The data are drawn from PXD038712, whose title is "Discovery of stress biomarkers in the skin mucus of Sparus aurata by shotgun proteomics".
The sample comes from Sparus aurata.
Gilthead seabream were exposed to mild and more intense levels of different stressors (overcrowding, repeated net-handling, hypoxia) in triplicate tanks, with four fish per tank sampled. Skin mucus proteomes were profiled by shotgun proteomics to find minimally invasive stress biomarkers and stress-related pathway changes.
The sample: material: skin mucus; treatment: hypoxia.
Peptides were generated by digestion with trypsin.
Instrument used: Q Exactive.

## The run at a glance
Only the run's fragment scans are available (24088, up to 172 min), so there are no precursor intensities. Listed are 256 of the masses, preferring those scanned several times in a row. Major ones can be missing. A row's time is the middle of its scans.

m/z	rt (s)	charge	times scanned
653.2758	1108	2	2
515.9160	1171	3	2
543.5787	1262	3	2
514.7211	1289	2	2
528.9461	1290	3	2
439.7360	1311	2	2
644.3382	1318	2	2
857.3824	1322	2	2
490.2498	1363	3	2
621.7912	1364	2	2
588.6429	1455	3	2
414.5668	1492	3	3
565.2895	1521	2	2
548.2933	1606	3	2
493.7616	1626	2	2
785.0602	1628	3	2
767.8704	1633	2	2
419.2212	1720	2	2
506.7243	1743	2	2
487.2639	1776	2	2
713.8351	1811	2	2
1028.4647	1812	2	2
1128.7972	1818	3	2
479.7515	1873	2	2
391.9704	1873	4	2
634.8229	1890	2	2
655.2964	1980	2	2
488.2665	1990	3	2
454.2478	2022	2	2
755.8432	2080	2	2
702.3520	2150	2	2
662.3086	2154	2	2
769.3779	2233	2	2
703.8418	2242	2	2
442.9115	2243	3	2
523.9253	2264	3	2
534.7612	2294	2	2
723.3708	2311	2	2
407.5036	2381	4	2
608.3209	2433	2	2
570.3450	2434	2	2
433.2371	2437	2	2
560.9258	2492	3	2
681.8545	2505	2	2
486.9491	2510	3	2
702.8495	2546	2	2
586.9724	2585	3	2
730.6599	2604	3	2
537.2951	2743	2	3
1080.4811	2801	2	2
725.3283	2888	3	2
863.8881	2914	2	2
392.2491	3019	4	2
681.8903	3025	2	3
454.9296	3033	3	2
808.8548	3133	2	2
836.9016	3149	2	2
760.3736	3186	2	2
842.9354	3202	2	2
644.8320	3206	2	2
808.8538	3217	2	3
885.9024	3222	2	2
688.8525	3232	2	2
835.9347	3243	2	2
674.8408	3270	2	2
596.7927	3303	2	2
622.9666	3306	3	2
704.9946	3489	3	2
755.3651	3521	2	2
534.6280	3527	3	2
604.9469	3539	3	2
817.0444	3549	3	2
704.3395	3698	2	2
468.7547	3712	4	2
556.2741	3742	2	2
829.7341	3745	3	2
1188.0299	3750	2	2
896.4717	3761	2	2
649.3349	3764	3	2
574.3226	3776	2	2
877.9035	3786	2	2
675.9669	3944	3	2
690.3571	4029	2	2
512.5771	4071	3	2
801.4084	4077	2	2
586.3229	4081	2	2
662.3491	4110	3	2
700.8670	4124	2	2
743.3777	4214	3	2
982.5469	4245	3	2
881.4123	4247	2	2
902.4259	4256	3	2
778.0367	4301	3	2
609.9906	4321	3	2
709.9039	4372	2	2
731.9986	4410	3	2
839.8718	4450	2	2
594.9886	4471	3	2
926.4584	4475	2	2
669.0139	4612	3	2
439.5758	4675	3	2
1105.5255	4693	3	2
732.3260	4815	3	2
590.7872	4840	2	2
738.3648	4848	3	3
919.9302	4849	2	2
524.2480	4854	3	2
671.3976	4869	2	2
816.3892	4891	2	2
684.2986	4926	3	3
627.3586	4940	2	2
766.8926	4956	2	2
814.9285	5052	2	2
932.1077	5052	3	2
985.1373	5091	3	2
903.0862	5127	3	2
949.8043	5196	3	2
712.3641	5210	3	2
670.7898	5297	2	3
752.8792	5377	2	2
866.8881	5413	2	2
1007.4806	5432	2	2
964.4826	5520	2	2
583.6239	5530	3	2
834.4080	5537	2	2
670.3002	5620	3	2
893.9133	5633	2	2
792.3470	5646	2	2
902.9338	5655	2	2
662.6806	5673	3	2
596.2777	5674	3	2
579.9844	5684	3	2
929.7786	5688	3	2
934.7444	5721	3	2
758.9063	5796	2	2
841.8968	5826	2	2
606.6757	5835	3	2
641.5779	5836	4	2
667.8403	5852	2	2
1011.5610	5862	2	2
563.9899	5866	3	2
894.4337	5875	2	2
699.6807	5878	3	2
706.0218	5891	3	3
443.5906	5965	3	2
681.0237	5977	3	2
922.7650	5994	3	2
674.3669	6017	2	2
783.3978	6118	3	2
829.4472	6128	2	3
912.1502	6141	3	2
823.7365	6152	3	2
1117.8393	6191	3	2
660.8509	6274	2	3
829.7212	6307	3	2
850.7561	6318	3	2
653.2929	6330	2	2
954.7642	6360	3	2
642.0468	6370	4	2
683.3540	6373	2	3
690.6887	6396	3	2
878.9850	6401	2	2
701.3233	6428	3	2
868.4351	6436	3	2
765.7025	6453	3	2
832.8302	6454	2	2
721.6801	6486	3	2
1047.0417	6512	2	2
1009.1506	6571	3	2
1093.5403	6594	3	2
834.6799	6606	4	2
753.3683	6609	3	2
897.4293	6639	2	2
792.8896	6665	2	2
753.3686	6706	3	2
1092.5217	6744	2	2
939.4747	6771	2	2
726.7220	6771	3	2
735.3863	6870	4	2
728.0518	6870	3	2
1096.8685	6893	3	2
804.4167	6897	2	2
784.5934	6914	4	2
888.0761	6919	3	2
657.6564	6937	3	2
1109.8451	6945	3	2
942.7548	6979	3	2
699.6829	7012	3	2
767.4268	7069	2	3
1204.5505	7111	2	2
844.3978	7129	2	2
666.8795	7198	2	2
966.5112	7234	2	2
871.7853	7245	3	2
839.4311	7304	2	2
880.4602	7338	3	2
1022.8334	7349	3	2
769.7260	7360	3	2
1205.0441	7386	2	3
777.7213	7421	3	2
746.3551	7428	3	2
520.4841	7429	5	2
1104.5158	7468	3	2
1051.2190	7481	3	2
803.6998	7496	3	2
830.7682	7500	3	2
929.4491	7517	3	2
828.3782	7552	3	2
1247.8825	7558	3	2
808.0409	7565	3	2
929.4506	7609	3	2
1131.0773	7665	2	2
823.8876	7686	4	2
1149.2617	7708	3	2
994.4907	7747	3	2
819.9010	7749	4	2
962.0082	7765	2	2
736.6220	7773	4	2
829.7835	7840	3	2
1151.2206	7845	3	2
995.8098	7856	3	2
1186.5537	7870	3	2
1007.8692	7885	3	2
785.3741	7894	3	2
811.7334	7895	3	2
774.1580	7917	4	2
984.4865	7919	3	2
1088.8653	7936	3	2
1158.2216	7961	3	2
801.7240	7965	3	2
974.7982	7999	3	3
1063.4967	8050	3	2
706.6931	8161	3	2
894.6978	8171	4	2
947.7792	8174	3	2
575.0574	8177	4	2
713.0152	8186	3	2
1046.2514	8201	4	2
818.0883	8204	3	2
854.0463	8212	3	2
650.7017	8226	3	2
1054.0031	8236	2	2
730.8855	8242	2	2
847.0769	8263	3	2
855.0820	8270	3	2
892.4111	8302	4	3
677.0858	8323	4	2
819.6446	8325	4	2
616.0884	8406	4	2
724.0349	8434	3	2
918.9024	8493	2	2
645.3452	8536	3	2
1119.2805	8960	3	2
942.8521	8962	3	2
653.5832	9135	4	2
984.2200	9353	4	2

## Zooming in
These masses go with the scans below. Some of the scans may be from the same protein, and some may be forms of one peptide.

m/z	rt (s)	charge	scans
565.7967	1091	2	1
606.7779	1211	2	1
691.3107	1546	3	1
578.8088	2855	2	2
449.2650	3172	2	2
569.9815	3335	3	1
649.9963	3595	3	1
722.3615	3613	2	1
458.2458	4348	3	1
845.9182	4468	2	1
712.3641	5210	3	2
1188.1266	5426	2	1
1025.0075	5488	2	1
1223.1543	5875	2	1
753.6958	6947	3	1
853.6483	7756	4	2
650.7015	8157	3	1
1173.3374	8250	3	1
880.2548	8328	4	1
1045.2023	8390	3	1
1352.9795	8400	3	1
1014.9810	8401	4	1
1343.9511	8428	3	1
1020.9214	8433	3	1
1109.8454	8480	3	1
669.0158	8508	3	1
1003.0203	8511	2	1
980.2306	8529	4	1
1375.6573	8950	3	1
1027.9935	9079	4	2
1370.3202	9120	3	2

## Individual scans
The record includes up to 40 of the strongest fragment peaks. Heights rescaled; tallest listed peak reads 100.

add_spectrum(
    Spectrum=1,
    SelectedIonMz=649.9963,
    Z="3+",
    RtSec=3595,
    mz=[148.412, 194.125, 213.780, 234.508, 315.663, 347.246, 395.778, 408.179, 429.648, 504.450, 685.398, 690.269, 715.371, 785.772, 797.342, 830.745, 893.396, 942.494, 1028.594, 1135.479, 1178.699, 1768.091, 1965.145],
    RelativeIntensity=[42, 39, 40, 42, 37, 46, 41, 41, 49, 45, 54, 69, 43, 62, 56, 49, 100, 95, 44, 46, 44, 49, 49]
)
Ion assignments: 893.396 y8, 942.494 b10, 690.269 int(PDQYAD), 685.398 b7
Proposed peptides: {"TRSLGVAAEGLPDQYADGK": "uncertain, 60%"}

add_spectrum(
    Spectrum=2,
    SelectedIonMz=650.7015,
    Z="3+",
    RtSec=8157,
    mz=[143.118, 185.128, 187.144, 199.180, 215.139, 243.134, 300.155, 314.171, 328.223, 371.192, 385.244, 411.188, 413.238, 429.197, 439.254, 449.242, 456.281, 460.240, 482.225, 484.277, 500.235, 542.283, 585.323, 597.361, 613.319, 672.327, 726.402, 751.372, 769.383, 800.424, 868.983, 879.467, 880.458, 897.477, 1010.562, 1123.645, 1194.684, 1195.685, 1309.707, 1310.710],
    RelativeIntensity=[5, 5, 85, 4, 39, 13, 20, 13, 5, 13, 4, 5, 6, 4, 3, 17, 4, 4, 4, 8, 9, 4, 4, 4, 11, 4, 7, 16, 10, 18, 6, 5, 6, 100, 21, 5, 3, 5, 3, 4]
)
Ion assignments: 897.477 y8, 187.144 a2, 215.139 b2, 1010.562 y9, 300.155 int(ALD), 800.424 y7, 449.242 y8²⁺, 314.171 int(LEA), 371.192 int(ALDA), 243.134 int(LE), 413.238 int(LDAI), 880.458 y8-NH3, 185.128 int(AL), 1123.645 y10, 328.223 b3, 879.467 y8-H2O, 429.197 int(EALD), 1310.710 y12 M+1, 460.240 y4, 439.254 b4-H2O, 1194.684 y11, 1309.707 y12
Proposed peptides: {"TLLEALDAILPPSRPTDK": "secure, 99%"}

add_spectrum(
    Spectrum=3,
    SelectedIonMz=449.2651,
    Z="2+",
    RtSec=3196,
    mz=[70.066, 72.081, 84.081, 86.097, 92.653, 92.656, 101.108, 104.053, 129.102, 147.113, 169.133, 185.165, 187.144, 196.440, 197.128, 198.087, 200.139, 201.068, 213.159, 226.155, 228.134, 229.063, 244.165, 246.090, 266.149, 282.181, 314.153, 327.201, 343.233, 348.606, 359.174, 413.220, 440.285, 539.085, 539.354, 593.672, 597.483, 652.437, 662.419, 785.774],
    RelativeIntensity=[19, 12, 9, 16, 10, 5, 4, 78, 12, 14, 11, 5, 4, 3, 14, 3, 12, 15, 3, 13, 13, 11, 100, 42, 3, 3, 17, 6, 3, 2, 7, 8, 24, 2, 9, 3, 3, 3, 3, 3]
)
Ion assignments: 244.165 y2, 104.053 Imm-M, 246.090 b2, 440.285 y4, 70.066 Imm-P, 86.097 Imm-L/I, 197.128 int(VP), 147.113 y1, 226.155 y2-H2O, 228.134 int(NI), 129.102 y1-H2O, 200.139 int(NI-CO), 72.081 Imm-V, 169.133 int(VP-CO), 229.063 b2-NH3, 84.081 Imm-K-NH3, 539.354 y5, 359.174 b3, 327.201 int(NIV), 185.165 int(IV-CO), 101.108 Imm-K, 343.233 y3, 213.159 int(IV), 652.437 y6
Proposed peptides: {"MNIVPVPK": "secure, 99%"}

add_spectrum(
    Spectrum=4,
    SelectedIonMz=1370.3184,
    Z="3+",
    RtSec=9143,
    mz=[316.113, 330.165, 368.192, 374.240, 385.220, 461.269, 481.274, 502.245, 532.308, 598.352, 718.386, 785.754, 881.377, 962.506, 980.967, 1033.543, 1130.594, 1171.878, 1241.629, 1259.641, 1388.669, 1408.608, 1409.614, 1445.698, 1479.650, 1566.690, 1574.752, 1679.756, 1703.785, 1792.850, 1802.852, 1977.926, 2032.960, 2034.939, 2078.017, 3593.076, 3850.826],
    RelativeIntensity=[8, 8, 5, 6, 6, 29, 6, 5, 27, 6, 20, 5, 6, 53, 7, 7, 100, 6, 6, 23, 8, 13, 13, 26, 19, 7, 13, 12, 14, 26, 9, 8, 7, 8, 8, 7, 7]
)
Ion assignments: 1130.594 y11, 962.506 y9, 461.269 y5, 532.308 y6, 1445.698 y14, 1792.850 b17, 1259.641 y12, 718.386 y7, 1479.650 b14, 1703.785 y16, 1409.614 b13 M+1, 1574.752 y15, 1408.608 b13, 1679.756 b16, 1802.852 y17, 1977.926 b20, 330.165 int(VTE), 1388.669 y13, 316.113 int(GEE), 2032.960 y19, 1033.543 y10, 1566.690 b15, 980.967 b20-NH3²⁺, 1241.629 y12-H2O, 374.240 y4, 502.245 int(APFW)
Proposed peptides: {"GQTGEEMDAARYVASLLGGAVTEVEEGEEPAPFWASLGGK": "secure, 99%"}

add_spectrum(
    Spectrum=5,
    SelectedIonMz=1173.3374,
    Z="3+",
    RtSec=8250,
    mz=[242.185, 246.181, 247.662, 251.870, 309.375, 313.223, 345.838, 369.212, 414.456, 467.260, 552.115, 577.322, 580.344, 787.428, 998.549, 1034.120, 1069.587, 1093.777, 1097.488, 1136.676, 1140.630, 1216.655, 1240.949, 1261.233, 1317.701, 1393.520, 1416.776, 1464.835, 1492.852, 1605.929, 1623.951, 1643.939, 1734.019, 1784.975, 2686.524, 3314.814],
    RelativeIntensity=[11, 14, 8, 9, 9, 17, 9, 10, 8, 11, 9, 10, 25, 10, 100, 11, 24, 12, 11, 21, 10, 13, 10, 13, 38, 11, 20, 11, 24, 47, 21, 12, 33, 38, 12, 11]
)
Ion assignments: 998.549 y9, 1605.929 b17, 1317.701 y12, 1784.975 y17, 1734.019 b18, 580.344 b7-H2O, 1069.587 y10, 1492.852 b16, 1416.776 y13, 246.181 y2, 1216.655 y11, 242.185 int(LK), 369.212 int(PGTL), 577.322 y5
Proposed peptides: {"IGGIGTVPVGRVETGVLKPGTLVTFAPPNLTTEVK": "probable, 90%"}

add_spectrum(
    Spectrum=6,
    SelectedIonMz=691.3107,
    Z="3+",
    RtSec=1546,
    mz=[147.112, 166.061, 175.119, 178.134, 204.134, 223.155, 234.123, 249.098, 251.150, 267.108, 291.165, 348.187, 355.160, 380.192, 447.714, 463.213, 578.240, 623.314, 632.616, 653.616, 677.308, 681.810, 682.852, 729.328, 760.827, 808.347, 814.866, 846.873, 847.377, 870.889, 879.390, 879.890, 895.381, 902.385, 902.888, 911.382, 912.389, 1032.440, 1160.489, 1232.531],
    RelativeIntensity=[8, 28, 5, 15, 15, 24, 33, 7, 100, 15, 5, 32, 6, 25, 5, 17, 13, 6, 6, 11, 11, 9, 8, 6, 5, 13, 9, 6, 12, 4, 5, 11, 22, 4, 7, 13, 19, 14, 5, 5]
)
Ion assignments: 251.150 b2, 348.187 y4, 380.192 b3, 223.155 a2, 895.381 y9, 463.213 y5, 267.108 int(HE), 204.134 y2, 1032.440 y10, 808.347 y8, 911.382 y18²⁺, 578.240 y6, 879.890 y18-CH4SO²⁺ M+1, 677.308 y7, 653.616 y19³⁺, 814.866 y17-CH4SO²⁺, 147.112 y1, 249.098 int(HE-H2O), 902.888 y18-H2O²⁺ M+1, 623.314 b6, 846.873 y17²⁺, 291.165 y3, 879.390 y18-CH4SO²⁺, 760.827 y15²⁺, 1160.489 y11, 447.714 b9-H2O²⁺, 902.385 y18-H2O²⁺
Proposed peptides: {"LHETAAM[Oxidation]AAQHSMVDDGSGK": "secure, 99%"}

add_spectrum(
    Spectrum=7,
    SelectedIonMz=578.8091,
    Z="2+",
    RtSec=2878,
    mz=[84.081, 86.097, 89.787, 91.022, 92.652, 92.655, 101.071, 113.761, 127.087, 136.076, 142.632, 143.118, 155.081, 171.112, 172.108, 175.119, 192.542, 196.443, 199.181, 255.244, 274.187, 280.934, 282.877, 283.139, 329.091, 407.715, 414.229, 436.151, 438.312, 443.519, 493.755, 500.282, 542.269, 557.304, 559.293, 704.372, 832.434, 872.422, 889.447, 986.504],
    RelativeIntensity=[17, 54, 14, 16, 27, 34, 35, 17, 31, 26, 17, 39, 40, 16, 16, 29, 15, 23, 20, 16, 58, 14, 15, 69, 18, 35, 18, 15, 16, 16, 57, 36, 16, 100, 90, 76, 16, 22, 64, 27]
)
Ion assignments: 557.304 y5, 704.372 y6, 283.139 int(PGQ), 889.447 y8, 274.187 y2, 493.755 y9²⁺, 155.081 int(PG), 143.118 a2, 500.282 y4, 101.071 Imm-Q, 407.715 y7-H2O²⁺, 127.087 int(PG-CO), 175.119 y1, 986.504 y9, 872.422 y8-NH3, 832.434 y7, 171.112 b2
Proposed peptides: {"AVPGQFGPEVR": "secure, 99%"}

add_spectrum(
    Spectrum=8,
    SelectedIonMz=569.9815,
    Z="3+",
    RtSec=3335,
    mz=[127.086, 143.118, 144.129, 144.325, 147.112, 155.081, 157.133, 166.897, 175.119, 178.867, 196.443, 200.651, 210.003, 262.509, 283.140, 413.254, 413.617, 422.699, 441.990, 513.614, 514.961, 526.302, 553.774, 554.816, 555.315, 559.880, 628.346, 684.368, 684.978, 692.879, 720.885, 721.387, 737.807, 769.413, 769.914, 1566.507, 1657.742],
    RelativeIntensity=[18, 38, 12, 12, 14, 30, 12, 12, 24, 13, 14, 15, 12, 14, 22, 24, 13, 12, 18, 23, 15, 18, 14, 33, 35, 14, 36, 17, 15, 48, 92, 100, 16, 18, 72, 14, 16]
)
Ion assignments: 721.387 y13²⁺ M+1, 720.885 y13²⁺, 143.118 a2, 628.346 y11²⁺, 555.315 y10²⁺ M+1, 554.816 y10²⁺, 175.119 y1, 413.254 y7²⁺, 283.140 int(PGQ), 526.302 y9²⁺, 769.413 y14²⁺
Proposed peptides: {"AVPGQFGPEVRQPGLR": "probable, 90%"}

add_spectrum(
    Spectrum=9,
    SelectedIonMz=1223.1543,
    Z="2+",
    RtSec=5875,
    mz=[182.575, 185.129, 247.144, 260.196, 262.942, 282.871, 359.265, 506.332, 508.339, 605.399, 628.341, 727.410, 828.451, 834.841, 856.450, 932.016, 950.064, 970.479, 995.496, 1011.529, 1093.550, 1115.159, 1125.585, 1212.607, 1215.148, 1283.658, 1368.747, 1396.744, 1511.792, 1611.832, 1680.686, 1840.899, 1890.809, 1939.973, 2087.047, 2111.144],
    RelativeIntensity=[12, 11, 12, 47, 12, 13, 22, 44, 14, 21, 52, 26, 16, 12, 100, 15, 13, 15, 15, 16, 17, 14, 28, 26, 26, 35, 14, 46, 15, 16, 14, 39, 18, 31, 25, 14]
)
Ion assignments: 856.450 b8, 628.341 b6, 260.196 y2, 1396.744 b14, 506.332 y4, 1840.899 b18, 1283.658 b13, 1939.973 b19, 1125.585 b11, 1212.607 b12, 727.410 b7, 2087.047 b20, 359.265 y3, 605.399 y5, 1093.550 b21²⁺, 828.451 a8, 1611.832 b16, 970.479 b19²⁺, 1368.747 a14, 247.144 int(VF), 185.129 int(AL)
Proposed peptides: {"ATRAVEVEPTASALNTNDVFVLK": "secure, 99%"}

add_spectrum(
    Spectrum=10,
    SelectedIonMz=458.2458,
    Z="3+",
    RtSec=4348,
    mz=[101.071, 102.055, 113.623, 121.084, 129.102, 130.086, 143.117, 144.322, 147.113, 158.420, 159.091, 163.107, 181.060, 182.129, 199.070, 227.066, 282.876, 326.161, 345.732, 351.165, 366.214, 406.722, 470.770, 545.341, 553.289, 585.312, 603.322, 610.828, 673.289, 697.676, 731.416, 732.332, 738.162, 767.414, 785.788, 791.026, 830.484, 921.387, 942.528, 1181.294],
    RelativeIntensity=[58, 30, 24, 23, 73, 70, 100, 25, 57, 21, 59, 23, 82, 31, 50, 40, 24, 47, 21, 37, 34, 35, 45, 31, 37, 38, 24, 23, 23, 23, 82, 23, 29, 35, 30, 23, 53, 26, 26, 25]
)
Ion assignments: 731.416 y5, 129.102 y1-H2O, 130.086 y1-NH3, 159.091 Imm-W, 101.071 Imm-Q, 147.113 y1, 830.484 y6, 470.770 y7-H2O²⁺, 227.066 b2-H2O, 585.312 int(WRIE), 366.214 y5²⁺, 545.341 y4, 102.055 a1
Proposed peptides: {"EDGLQVWRIEK": "probable, 90%"}

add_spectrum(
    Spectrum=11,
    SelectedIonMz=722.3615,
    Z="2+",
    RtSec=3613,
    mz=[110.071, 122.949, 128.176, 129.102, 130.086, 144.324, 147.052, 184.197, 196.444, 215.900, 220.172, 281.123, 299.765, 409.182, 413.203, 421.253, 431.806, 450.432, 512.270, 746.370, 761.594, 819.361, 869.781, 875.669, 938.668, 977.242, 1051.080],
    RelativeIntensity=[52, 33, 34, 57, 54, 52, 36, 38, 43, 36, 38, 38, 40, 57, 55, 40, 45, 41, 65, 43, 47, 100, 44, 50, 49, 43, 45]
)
Ion assignments: 819.361 y7, 512.270 b5, 129.102 y1-H2O, 413.203 b4, 130.086 y1-NH3
Proposed peptides: {"SPEVVLPSEMNNK": "probable, 90%"}

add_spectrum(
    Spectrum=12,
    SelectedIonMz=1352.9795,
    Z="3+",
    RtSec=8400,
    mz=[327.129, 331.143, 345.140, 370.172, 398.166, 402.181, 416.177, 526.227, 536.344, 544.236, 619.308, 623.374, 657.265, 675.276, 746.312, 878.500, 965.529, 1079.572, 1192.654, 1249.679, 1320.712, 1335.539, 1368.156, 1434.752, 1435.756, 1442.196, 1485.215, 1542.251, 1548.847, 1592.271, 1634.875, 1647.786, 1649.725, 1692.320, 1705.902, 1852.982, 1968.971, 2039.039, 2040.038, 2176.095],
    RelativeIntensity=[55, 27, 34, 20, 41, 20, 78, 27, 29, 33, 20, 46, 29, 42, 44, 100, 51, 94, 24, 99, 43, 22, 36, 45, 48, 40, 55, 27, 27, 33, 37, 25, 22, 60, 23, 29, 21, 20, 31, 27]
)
Ion assignments: 878.500 y8, 1249.679 y12, 1079.572 y10, 416.177 b5, 327.129 b4-H2O, 1485.215 y29²⁺, 965.529 y9, 1435.756 y14 M+1, 623.374 y5, 1434.752 y14, 746.312 b8, 1320.712 y13, 675.276 b7, 398.166 b5-H2O, 1634.875 y16, 1368.156 y27²⁺, 345.140 b4, 1592.271 y31²⁺, 544.236 b6, 2040.038 y20 M+1, 657.265 b7-H2O, 536.344 y4, 1852.982 y18, 526.227 b6-H2O, 2176.095 y21, 331.143 int(AQM), 1647.786 y32-NH3²⁺, 1192.654 y11, 1705.902 y17, 2039.039 y20, 619.308 int(PSASYI), 402.181 int(AAQM)
Proposed peptides: {"GDTAAQMAQTLSFGC[Carbamidomethyl]GEGVHADFASLNAGINSPSASYILK": "secure, 99%"}

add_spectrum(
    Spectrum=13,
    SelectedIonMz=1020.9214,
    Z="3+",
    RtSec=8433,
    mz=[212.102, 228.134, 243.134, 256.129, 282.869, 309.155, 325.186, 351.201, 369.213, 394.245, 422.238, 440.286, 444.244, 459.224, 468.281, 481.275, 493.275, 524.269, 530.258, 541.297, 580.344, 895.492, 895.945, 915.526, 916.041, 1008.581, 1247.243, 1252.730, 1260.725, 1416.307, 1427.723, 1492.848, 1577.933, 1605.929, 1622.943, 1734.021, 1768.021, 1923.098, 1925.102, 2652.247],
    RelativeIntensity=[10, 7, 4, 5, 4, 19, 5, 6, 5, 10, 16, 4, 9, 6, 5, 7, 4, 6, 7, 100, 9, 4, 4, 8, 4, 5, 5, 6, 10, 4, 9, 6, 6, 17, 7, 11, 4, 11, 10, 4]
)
Compared with scan 5, this peptide measures about 457.25 Da lighter. Shared peaks include that scan's b16, b17 and b18. Moved by the same mass: scan 5's y9 to 541.297 (y5 here).
Ion assignments: 541.297 y5, 309.155 int(PPN), 1605.929 b17, 422.238 int(PPNL), 1734.021 b18, 1260.725 b26²⁺, 212.102 int(PN), 580.344 b7-H2O, 444.244 y4, 481.275 b6-H2O, 228.134 b3, 1577.933 a17, 1492.848 b16, 524.269 y5-NH3, 369.213 int(PGTL), 256.129 int(PGT), 325.186 int(PNL), 468.281 int(PGTLV), 916.041 b19²⁺
Proposed peptides: {"IGGIGTVPVGRVETGVLKPGTLVTFAPPNLT": "uncertain, 60%"}

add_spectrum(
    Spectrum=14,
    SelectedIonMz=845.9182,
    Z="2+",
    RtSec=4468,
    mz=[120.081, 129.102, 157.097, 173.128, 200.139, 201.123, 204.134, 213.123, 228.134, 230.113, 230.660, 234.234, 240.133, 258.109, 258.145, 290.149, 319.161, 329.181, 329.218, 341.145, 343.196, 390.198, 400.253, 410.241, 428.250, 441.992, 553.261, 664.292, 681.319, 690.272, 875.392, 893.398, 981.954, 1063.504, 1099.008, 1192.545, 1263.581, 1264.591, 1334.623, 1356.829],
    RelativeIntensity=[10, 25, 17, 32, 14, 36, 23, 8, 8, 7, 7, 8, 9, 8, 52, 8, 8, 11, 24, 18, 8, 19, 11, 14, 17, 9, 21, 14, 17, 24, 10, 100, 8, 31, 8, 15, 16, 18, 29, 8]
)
Ion assignments: 893.398 y8, 258.145 b3, 201.123 b2, 173.128 a2, 1063.504 y10, 1334.623 y13, 129.102 y1-H2O, 690.272 int(PDQYAD), 204.134 y2, 553.261 y5, 390.198 y4, 1264.591 y12 M+1, 341.145 int(PDQ), 157.097 int(GV), 681.319 y6, 428.250 b5, 1263.581 y12, 1192.545 y11, 664.292 y6-NH3, 410.241 b5-H2O, 400.253 a5, 875.392 y8-H2O, 240.133 b3-H2O, 319.161 y3, 258.109 int(AEG), 228.134 int(GVA)
Proposed peptides: {"SLGVAAEGLPDQYADGK": "secure, 99%"}

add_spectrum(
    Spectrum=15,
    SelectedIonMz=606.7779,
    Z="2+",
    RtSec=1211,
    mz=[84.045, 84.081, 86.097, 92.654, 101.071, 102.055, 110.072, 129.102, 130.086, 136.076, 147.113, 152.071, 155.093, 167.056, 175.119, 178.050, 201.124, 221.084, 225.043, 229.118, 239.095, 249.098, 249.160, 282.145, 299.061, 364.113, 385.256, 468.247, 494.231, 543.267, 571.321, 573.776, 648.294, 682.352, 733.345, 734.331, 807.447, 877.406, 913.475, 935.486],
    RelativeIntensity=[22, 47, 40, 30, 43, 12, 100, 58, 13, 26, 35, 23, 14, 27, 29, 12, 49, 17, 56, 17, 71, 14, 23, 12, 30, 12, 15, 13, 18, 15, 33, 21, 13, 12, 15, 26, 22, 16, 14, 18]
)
Ion assignments: no assignments
Proposed peptides: not identified

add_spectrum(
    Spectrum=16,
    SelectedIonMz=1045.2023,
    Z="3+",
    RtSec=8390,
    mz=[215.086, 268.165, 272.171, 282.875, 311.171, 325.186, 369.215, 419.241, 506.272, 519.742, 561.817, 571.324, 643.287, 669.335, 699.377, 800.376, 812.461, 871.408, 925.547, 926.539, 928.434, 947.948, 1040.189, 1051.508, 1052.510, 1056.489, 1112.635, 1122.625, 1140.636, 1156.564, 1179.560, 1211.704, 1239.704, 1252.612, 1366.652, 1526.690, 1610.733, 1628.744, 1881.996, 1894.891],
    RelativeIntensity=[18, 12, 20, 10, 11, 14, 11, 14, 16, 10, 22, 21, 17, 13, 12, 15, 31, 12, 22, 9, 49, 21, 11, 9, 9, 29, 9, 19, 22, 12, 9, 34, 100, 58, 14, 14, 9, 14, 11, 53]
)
Ion assignments: 1239.704 b11, 1252.612 y11, 1894.891 y17, 928.434 y8, 1211.704 a11, 812.461 b7, 1056.489 y9, 561.817 b10-H2O²⁺, 1140.636 b10, 925.547 b8, 571.324 b5, 947.948 y17²⁺, 272.171 y2, 1122.625 b10-H2O, 643.287 int(PGITC[Carbamidomethyl]N), 506.272 y4, 800.376 y6, 325.186 int(PVQ), 1366.652 y12, 419.241 y3, 1526.690 y13, 669.335 y5, 268.165 int(PGI), 699.377 b6, 871.408 y7, 1881.996 b17, 311.171 int(NPV), 369.215 int(PGIT), 519.742 y9-H2O²⁺, 1112.635 a10
Proposed peptides: {"ARLTEQILNTVPGITC[Carbamidomethyl]NPVQGAMYSFPR": "secure, 99%"}

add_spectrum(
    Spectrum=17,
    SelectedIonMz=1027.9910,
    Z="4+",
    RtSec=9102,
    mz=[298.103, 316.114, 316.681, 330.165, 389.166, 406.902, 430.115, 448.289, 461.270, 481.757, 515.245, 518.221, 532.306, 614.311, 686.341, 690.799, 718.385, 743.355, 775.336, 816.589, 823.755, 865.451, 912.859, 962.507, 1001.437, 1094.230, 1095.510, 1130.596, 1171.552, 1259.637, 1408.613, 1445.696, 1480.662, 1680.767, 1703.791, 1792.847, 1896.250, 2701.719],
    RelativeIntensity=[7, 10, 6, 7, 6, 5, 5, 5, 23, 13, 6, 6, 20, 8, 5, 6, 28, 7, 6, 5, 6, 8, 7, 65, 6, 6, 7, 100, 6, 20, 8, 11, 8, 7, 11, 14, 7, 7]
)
The same neutral mass as scan 4, at another charge. Shared peaks include scan 4's y5, y6, y7, y9, y11, y12, y14 and y16.
Ion assignments: 1130.596 y11, 962.507 y9, 718.385 y7, 461.270 y5, 1259.637 y12, 532.306 y6, 1792.847 b17, 481.757 y9²⁺, 1445.696 y14, 1703.791 y16, 316.114 int(GEE), 865.451 y8, 1408.613 b13, 330.165 int(VTE), 298.103 int(GEE-H2O), 775.336 b15-NH3²⁺
Proposed peptides: {"GQTGEEMDAARYVASLLGGAVTEVEEGEEPAPFWASLGGK": "probable, 90%"}

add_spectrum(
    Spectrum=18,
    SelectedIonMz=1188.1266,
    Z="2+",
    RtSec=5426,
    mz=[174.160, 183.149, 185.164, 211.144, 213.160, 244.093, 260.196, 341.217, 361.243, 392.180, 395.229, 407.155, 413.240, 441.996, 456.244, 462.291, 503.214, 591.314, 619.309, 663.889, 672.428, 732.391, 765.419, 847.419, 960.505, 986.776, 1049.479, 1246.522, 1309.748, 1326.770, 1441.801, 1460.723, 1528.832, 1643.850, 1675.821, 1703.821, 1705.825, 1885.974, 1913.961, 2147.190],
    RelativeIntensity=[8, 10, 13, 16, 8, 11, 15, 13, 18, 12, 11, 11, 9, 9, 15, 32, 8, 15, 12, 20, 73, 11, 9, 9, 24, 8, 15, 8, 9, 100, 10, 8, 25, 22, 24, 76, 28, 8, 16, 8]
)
Ion assignments: 1326.770 y13, 1703.821 b16, 672.428 y6, 462.291 y4, 1528.832 y15, 960.505 y18²⁺, 1675.821 a16, 1643.850 y16, 663.889 y13²⁺, 361.243 y3, 211.144 int(IP), 1913.961 b18, 591.314 a5, 260.196 y2, 1049.479 b9, 456.244 b4, 185.164 a2, 341.217 b3, 392.180 int(DYL), 619.309 b5, 244.093 int(QD), 732.391 b6, 407.155 int(QDY), 183.149 int(IP-CO), 1441.801 y14, 847.419 b7, 1309.748 y13-NH3, 413.240 int(PITT), 213.160 b2
Proposed peptides: {"IVQDYLDSDPSGRSGIPITTIK": "secure, 99%"}

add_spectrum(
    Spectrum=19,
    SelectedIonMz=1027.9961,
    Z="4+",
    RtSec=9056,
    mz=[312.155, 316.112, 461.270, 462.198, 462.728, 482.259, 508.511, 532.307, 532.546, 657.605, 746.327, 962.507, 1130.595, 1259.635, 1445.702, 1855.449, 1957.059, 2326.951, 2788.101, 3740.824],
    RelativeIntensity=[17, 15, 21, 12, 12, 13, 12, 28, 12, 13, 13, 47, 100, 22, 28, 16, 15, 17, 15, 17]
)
The same precursor as scan 17. Shared peaks include that scan's y5, y6, y9, y11, y12 and y14.
Ion assignments: 1130.595 y11, 962.507 y9, 532.307 y6, 1445.702 y14, 1259.635 y12, 461.270 y5, 316.112 int(GEE)
Proposed peptides: {"GQTGEEMDAARYVASLLGGAVTEVEEGEEPAPFWASLGGK": "uncertain, 60%"}

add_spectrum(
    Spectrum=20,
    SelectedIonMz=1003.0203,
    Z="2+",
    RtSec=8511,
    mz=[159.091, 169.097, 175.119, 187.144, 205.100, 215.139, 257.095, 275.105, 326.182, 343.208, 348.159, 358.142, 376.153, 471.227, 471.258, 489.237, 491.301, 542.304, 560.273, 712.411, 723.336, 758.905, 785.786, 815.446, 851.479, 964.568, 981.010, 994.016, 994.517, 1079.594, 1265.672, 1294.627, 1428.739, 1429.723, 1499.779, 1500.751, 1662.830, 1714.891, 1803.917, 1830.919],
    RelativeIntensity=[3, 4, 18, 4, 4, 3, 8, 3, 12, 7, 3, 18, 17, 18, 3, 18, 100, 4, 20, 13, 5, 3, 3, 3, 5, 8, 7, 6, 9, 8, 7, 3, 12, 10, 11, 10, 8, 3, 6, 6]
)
Ion assignments: 491.301 y9²⁺, 560.273 b5, 489.237 b4, 175.119 y1, 471.227 b4-H2O, 358.142 b3-H2O, 376.153 b3, 712.411 y7, 1428.739 y12-NH3, 326.182 y3-NH3, 1499.779 y13-NH3, 994.517 precursor-H2O²⁺ M+1, 257.095 b2-H2O, 1662.830 b14, 964.568 y9-NH3, 1079.594 y10-NH3, 343.208 y3, 1265.672 y11-NH3, 994.016 precursor-H2O²⁺, 1830.919 b16, 851.479 y8-NH3, 723.336 b6, 169.097 int(PA), 542.304 y5, 187.144 int(TL-CO), 348.159 a3, 815.446 y14²⁺, 275.105 b2, 758.905 y13²⁺, 159.091 Imm-W, 215.139 int(TL)
Proposed peptides: {"[Acetyl]-TMTLAYWDIRGLAQPAR": "secure, 99%"}

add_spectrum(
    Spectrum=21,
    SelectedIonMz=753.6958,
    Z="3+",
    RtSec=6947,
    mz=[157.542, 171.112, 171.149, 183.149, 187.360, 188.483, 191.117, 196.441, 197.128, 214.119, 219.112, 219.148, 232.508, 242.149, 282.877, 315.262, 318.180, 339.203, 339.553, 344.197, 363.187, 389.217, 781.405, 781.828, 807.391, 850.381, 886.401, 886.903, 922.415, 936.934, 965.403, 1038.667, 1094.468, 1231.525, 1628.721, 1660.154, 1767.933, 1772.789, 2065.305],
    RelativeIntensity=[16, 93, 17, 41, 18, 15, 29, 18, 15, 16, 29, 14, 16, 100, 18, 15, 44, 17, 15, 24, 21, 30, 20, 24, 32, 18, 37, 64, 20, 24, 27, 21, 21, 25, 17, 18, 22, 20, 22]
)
Ion assignments: 242.149 b3, 171.112 b2, 886.903 y16²⁺ M+1, 318.180 int(VAF), 886.401 y16²⁺, 807.391 y7, 389.217 b4, 1231.525 y11, 344.197 int(FVP), 1094.468 y10, 363.187 y3, 922.415 y8
Proposed peptides: {"AVAFVPISGWHGDN[Deamidated]MLEASEK": "probable, 90%"}

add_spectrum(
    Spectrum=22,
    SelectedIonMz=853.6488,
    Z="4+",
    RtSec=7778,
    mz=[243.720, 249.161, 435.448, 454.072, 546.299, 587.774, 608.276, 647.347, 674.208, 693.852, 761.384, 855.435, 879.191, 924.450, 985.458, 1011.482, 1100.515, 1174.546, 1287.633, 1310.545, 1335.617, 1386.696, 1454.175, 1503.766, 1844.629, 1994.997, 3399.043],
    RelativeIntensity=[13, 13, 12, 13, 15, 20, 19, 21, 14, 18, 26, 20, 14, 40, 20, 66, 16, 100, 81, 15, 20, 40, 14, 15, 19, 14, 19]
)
Ion assignments: 1174.546 y10, 1287.633 y11, 1011.482 y9, 1386.696 y12, 924.450 y8, 761.384 y7, 647.347 y6, 587.774 y10²⁺, 608.276 int(PSTHGQ), 693.852 y12²⁺, 546.299 y5
Proposed peptides: {"VLMDPSTHGQFFGGDC[Carbamidomethyl]YLVLYSYNTGGREK": "probable, 90%"}

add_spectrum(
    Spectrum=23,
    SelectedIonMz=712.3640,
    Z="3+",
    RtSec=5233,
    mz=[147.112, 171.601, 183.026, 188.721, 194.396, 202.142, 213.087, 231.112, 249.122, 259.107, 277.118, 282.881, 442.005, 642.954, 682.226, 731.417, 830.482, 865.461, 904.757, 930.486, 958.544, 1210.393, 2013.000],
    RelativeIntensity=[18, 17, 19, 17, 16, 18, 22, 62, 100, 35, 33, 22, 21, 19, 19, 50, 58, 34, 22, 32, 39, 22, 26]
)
Relative to scan 10, this peptide measures about 762.35 Da heavier. The peaks in common include that scan's y1, y5 and y6.
Ion assignments: 249.122 a2, 830.482 y6, 731.417 y5, 958.544 y7, 259.107 b2-H2O, 865.461 y15²⁺, 277.118 b2, 147.112 y1
Proposed peptides: {"EFETAGKEDGLQVWRIEK": "probable, 90%"}

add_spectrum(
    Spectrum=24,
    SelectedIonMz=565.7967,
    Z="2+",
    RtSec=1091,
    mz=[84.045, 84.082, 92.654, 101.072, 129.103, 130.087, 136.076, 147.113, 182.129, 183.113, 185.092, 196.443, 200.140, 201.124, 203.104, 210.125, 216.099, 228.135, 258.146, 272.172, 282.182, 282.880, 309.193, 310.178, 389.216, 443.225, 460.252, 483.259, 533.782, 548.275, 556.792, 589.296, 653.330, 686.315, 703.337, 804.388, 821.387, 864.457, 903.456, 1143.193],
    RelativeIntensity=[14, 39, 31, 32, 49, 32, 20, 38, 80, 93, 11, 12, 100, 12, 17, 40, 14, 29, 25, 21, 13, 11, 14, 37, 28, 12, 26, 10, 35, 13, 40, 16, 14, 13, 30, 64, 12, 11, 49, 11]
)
Ion assignments: 200.140 a2, 183.113 int(VT-H2O), 804.388 y7, 903.456 y8, 129.103 y1-H2O, 210.125 b2-H2O, 556.792 precursor-H2O²⁺, 84.082 Imm-K-NH3, 147.113 y1, 310.178 b3-NH3, 130.087 y1-NH3, 101.072 a1, 703.337 y6, 228.135 b2, 389.216 y3, 460.252 y4, 258.146 y2-NH3, 589.296 y5, 216.099 int(TN), 84.045 Imm-E-H2O, 309.193 b3-H2O, 653.330 b6-H2O, 686.315 y6-NH3, 443.225 y4-NH3, 201.124 int(VT)
Proposed peptides: {"QVVTNEANQK": "probable, 90%"}

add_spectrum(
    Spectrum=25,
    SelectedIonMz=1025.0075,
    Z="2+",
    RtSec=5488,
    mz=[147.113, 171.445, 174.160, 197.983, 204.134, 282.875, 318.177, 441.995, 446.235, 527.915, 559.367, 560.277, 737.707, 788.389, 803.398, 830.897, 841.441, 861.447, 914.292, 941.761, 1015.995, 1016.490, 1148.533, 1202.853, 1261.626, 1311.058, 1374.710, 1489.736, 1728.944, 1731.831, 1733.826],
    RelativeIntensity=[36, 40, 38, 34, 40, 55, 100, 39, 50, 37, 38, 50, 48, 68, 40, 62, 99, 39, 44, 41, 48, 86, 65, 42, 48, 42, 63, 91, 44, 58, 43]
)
Ion assignments: 318.177 y3, 841.441 b7, 1489.736 b12, 1016.490 precursor-NH3²⁺, 788.389 y8, 1148.533 b9, 1374.710 b11, 830.897 b14²⁺, 1731.831 b15, 446.235 y5, 560.277 y6, 1015.995 precursor-H2O²⁺, 1261.626 b10, 204.134 y2, 147.113 y1
Proposed peptides: {"ELLVRDDC[Carbamidomethyl]FILDNGANGK": "secure, 99%"}

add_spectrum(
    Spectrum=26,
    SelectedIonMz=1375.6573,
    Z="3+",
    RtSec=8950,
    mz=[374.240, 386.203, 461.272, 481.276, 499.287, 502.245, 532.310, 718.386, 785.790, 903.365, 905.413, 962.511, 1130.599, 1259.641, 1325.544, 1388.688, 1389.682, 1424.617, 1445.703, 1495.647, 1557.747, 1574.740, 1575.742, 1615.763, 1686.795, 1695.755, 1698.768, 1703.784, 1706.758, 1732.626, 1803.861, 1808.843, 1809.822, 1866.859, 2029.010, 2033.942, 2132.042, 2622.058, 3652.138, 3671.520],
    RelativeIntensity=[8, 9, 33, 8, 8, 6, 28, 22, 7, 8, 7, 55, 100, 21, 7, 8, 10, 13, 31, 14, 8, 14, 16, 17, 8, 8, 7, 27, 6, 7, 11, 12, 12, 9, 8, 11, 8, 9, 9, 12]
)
Relative to scan 17, this peptide measures about 16.02 Da heavier. Recurring here: scan 17's y5, y6, y7, y9, y11, y12, y14 and y16. Moved by the same mass: scan 17's b13 to 1424.617, b17 to 1808.843.
Ion assignments: 1130.599 y11, 962.511 y9, 461.272 y5, 1445.703 y14, 532.310 y6, 1703.784 y16, 718.386 y7, 1259.641 y12, 1575.742 y15 M+1, 1574.740 y15, 1495.647 b14, 1424.617 b13, 1808.843 b17, 1389.682 y13 M+1, 1388.688 y13, 374.240 y4, 1695.755 b16, 2029.010 b21-CH4SO, 2132.042 y20, 1325.544 b12, 502.245 int(APFW)
Proposed peptides: {"GQTGEEM[Oxidation]DAARYVASLLGGAVTEVEEGEEPAPFWASLGGK": "probable, 90%"}

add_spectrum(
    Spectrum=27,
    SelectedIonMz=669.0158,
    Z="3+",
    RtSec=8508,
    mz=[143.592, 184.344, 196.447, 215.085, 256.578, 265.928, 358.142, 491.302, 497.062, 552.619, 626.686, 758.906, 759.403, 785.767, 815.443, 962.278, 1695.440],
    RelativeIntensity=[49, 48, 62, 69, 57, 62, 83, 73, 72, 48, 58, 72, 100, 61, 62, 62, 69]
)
The same neutral mass as scan 20, in a different charge state and at about the same time. The peaks in common include that scan's y9²⁺, y13²⁺ and y14²⁺.
Ion assignments: 759.403 y13²⁺ M+1, 358.142 b3-H2O, 491.302 y9²⁺, 758.906 y13²⁺, 815.443 y14²⁺
Proposed peptides: {"[Acetyl]-TMTLAYWDIRGLAQPAR": "uncertain, 60%"}

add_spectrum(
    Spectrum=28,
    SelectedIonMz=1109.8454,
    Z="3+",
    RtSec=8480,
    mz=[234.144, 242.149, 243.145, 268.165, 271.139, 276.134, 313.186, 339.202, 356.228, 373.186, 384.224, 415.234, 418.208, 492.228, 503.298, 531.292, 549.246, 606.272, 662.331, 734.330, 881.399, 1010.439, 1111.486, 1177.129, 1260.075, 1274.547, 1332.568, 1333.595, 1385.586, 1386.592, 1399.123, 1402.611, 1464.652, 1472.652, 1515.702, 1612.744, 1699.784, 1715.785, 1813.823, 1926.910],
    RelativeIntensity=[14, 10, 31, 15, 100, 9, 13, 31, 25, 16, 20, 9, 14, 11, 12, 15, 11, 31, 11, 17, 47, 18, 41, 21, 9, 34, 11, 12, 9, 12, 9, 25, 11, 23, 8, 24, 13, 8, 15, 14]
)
Ion assignments: 271.139 b4, 881.399 y7, 1111.486 y9, 1274.547 y10, 339.202 int(PIQ), 606.272 y5, 243.145 a4, 1402.611 y11, 356.228 a5, 1612.744 y13, 1472.652 y25²⁺, 384.224 b5, 1010.439 y8, 734.330 y6, 1813.823 y16, 531.292 b6, 1926.910 y17, 234.144 y2, 1699.784 y14, 1386.592 y11-NH3 M+1, 503.298 a6, 1333.595 y23²⁺, 662.331 b7, 492.228 y4, 242.149 int(QL), 276.134 int(FQ), 1399.123 y24²⁺, 1385.586 y11-NH3, 1515.702 y12, 1715.785 b17
Proposed peptides: {"GAAAIFMMQLDDHLGGSPIQYTEFQNEESK": "secure, 99%"}

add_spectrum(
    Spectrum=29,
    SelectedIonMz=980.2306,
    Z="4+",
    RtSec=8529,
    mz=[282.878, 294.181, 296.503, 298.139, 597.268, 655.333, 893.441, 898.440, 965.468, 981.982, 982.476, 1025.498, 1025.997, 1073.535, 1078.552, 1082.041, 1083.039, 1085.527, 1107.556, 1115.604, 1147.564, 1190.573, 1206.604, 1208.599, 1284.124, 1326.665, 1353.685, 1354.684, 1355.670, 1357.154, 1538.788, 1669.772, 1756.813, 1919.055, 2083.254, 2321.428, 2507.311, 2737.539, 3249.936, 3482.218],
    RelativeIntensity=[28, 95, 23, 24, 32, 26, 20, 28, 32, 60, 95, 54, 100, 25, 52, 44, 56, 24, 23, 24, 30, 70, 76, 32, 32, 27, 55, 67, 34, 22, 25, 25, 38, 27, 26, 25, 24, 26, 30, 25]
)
Ion assignments: 1025.997 y18²⁺ M+1, 294.181 y2, 982.476 y17²⁺ M+1, 1206.604 b11, 1354.684 b12 M+1, 981.982 y17²⁺, 1353.685 b12, 1025.498 y18²⁺, 1078.552 b10, 1082.041 y19²⁺, 597.268 y5, 965.468 b9, 1073.535 y19-NH3²⁺, 298.139 int(PAE)
Proposed peptides: {"LAEADQSHLLQFWSELSPAEQAELTRELQGMDFK": "probable, 90%"}

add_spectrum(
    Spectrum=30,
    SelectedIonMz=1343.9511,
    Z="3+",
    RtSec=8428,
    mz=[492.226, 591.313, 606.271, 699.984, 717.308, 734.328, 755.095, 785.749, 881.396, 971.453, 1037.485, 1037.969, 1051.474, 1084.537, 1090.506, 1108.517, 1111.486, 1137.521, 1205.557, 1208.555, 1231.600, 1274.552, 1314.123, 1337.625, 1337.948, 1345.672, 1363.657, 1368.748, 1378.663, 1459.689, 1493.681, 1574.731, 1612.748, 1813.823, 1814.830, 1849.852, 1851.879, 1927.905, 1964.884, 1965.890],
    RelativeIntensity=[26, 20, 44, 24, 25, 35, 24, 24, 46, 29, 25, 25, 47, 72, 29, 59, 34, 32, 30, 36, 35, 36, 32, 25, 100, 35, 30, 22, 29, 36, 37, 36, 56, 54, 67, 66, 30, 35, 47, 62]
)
Ion assignments: 1084.537 b11, 1814.830 y16 M+1, 1849.852 b17, 1965.890 b18 M+1, 1612.748 y13, 1813.823 y16, 1964.884 b18, 1051.474 b19²⁺, 881.396 y7, 606.271 y5, 1493.681 b14, 1274.552 y10, 1208.555 b23²⁺, 734.328 y6, 1231.600 b12, 1111.486 y9, 971.453 b10, 492.226 y4, 717.308 y6-NH3
Proposed peptides: {"ATQDERGAAAIFMMQLDDHLGGSPIQYTEFQNEESK with an M+2 precursor": "probable, 85%"}

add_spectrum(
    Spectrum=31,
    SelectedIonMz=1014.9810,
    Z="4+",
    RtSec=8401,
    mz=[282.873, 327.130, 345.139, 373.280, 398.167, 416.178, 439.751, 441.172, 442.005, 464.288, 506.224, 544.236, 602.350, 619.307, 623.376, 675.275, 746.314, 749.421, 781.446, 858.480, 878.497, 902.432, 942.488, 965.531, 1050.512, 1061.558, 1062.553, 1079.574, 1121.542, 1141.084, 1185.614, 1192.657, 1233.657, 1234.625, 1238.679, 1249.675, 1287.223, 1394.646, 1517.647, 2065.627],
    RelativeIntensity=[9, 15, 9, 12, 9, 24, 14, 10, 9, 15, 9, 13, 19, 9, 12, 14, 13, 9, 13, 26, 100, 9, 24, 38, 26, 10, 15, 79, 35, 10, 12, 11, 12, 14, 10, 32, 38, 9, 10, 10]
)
Same neutral mass as scan 12, in a different charge state and at about the same time. Shared peaks include scan 12's b7, b8, y5, y8, y9, y10, y11 and y12.
Ion assignments: 878.497 y8, 1079.574 y10, 965.531 y9, 1249.675 y12, 416.178 b5, 327.130 b4-H2O, 1062.553 y10-NH3, 675.275 b7, 439.751 y8²⁺, 781.446 y7, 544.236 b6, 746.314 b8, 373.280 y3, 623.376 y5, 1192.657 y11, 1061.558 y10-H2O, 345.139 b4, 619.307 int(PSASYI), 398.167 b5-H2O, 506.224 int(PSASY)
Proposed peptides: {"GDTAAQMAQTLSFGC[Carbamidomethyl]GEGVHADFASLNAGINSPSASYILK": "probable, 90%"}

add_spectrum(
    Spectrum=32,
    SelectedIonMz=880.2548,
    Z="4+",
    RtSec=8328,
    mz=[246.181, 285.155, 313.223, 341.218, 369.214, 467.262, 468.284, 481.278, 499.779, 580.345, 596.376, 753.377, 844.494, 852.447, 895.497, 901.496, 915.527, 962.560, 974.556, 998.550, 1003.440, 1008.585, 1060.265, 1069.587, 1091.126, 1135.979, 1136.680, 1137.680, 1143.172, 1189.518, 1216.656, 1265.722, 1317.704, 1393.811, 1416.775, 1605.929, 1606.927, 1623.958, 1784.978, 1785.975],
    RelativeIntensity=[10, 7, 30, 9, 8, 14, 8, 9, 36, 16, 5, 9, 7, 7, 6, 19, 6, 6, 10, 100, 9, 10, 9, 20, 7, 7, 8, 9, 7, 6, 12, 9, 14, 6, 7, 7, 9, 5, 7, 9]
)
The same neutral mass as scan 5, in a different charge state. The peaks in common include that scan's b17, y2, y9, y10, y11, y12, y13 and y17.
Ion assignments: 998.550 y9, 499.779 y9²⁺, 313.223 a4, 1069.587 y10, 901.496 y8, 580.345 b7-H2O, 1317.704 y12, 1216.656 y11, 246.181 y2, 341.218 b4, 1785.975 y17 M+1, 481.278 b6-H2O, 1606.927 b17 M+1, 468.284 int(PGTLV), 369.214 int(PGTL), 285.155 int(GGIG), 1605.929 b17, 1416.775 y13, 1784.978 y17, 1143.172 b24-NH3²⁺
Proposed peptides: {"IGGIGTVPVGRVETGVLKPGTLVTFAPPNLTTEVK": "probable, 90%"}

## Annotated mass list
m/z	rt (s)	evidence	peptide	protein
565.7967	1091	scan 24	QVVTNEANQK	scinla
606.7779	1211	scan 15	no label	-
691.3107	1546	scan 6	LHETAAM[Oxidation]AAQHSMVDDGSGK	scinla
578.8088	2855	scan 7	AVPGQFGPEVR	CAPG
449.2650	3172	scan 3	MNIVPVPK	scinla
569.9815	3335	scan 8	AVPGQFGPEVRQPGLR	CAPG
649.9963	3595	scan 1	TRSLGVAAEGLPDQYADGK (uncertain)	GNMT, if the peptide is right
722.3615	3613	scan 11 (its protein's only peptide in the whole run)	SPEVVLPSEMNNK	UBC core domain-containing protein (A0A671TNC2) (rests on one peptide)
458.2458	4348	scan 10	EDGLQVWRIEK	scinla
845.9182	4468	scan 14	SLGVAAEGLPDQYADGK	GNMT
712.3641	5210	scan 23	EFETAGKEDGLQVWRIEK	scinla
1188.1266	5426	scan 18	IVQDYLDSDPSGRSGIPITTIK	scinla
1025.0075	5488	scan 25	ELLVRDDC[Carbamidomethyl]FILDNGANGK	CAPG
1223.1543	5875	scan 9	ATRAVEVEPTASALNTNDVFVLK	scinla
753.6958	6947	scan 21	AVAFVPISGWHGDN[Deamidated]MLEASEK	Elongation factor 1-alpha (A0A671YTW0)
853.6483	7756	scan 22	VLMDPSTHGQFFGGDC[Carbamidomethyl]YLVLYSYNTGGREK	scinla
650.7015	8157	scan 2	TLLEALDAILPPSRPTDK	Elongation factor 1-alpha (A0A671YTW0)
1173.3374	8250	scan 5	IGGIGTVPVGRVETGVLKPGTLVTFAPPNLTTEVK	Elongation factor 1-alpha (A0A671YTW0)
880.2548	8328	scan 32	IGGIGTVPVGRVETGVLKPGTLVTFAPPNLTTEVK	Elongation factor 1-alpha (A0A671YTW0)
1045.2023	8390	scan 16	ARLTEQILNTVPGITC[Carbamidomethyl]NPVQGAMYSFPR	GPT
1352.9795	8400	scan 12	GDTAAQMAQTLSFGC[Carbamidomethyl]GEGVHADFASLNAGINSPSASYILK	SERPINB1
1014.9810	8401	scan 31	GDTAAQMAQTLSFGC[Carbamidomethyl]GEGVHADFASLNAGINSPSASYILK	SERPINB1
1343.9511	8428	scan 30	ATQDERGAAAIFMMQLDDHLGGSPIQYTEFQNEESK with an M+2 precursor	scinla
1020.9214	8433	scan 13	IGGIGTVPVGRVETGVLKPGTLVTFAPPNLT (uncertain)	Elongation factor 1-alpha (A0A671YTW0), if the peptide is right
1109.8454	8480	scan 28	GAAAIFMMQLDDHLGGSPIQYTEFQNEESK	scinla
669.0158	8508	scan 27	[Acetyl]-TMTLAYWDIRGLAQPAR (uncertain)	GSTM3, if the peptide is right
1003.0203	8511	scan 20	[Acetyl]-TMTLAYWDIRGLAQPAR	GSTM3
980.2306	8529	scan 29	LAEADQSHLLQFWSELSPAEQAELTRELQGMDFK	UAP1
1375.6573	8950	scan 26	GQTGEEM[Oxidation]DAARYVASLLGGAVTEVEEGEEPAPFWASLGGK	scinla
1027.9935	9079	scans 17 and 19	GQTGEEMDAARYVASLLGGAVTEVEEGEEPAPFWASLGGK	scinla
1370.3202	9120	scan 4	GQTGEEMDAARYVASLLGGAVTEVEEGEEPAPFWASLGGK	scinla

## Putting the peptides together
- Scans 2, 5, 21 and 32: 3 peptides of Elongation factor 1-alpha (LOC115578801, A0A671YTW0). These scans cover residues 187-207, 227-244 and 256-290 of its 462 residues. Scan 13 may belong here too.
- Scans 3, 4, 6, 9, 10, 17, 18, 22, 23, 24, 26, 28 and 30: 11 peptides of Scinderin like a (scinla, A0A671V0U3). These scans cover residues 6-31, 63-98, 121-130, 355-374, 386-415, 503-525, 537-576 and 651-672 of its 716 residues. Scan 19 may belong here too.
- Scans 7, 8 and 25: 3 peptides of Macrophage-capping protein (CAPG, A0A671VU84). These scans cover residues 23-38 and 287-304 of its 361 residues.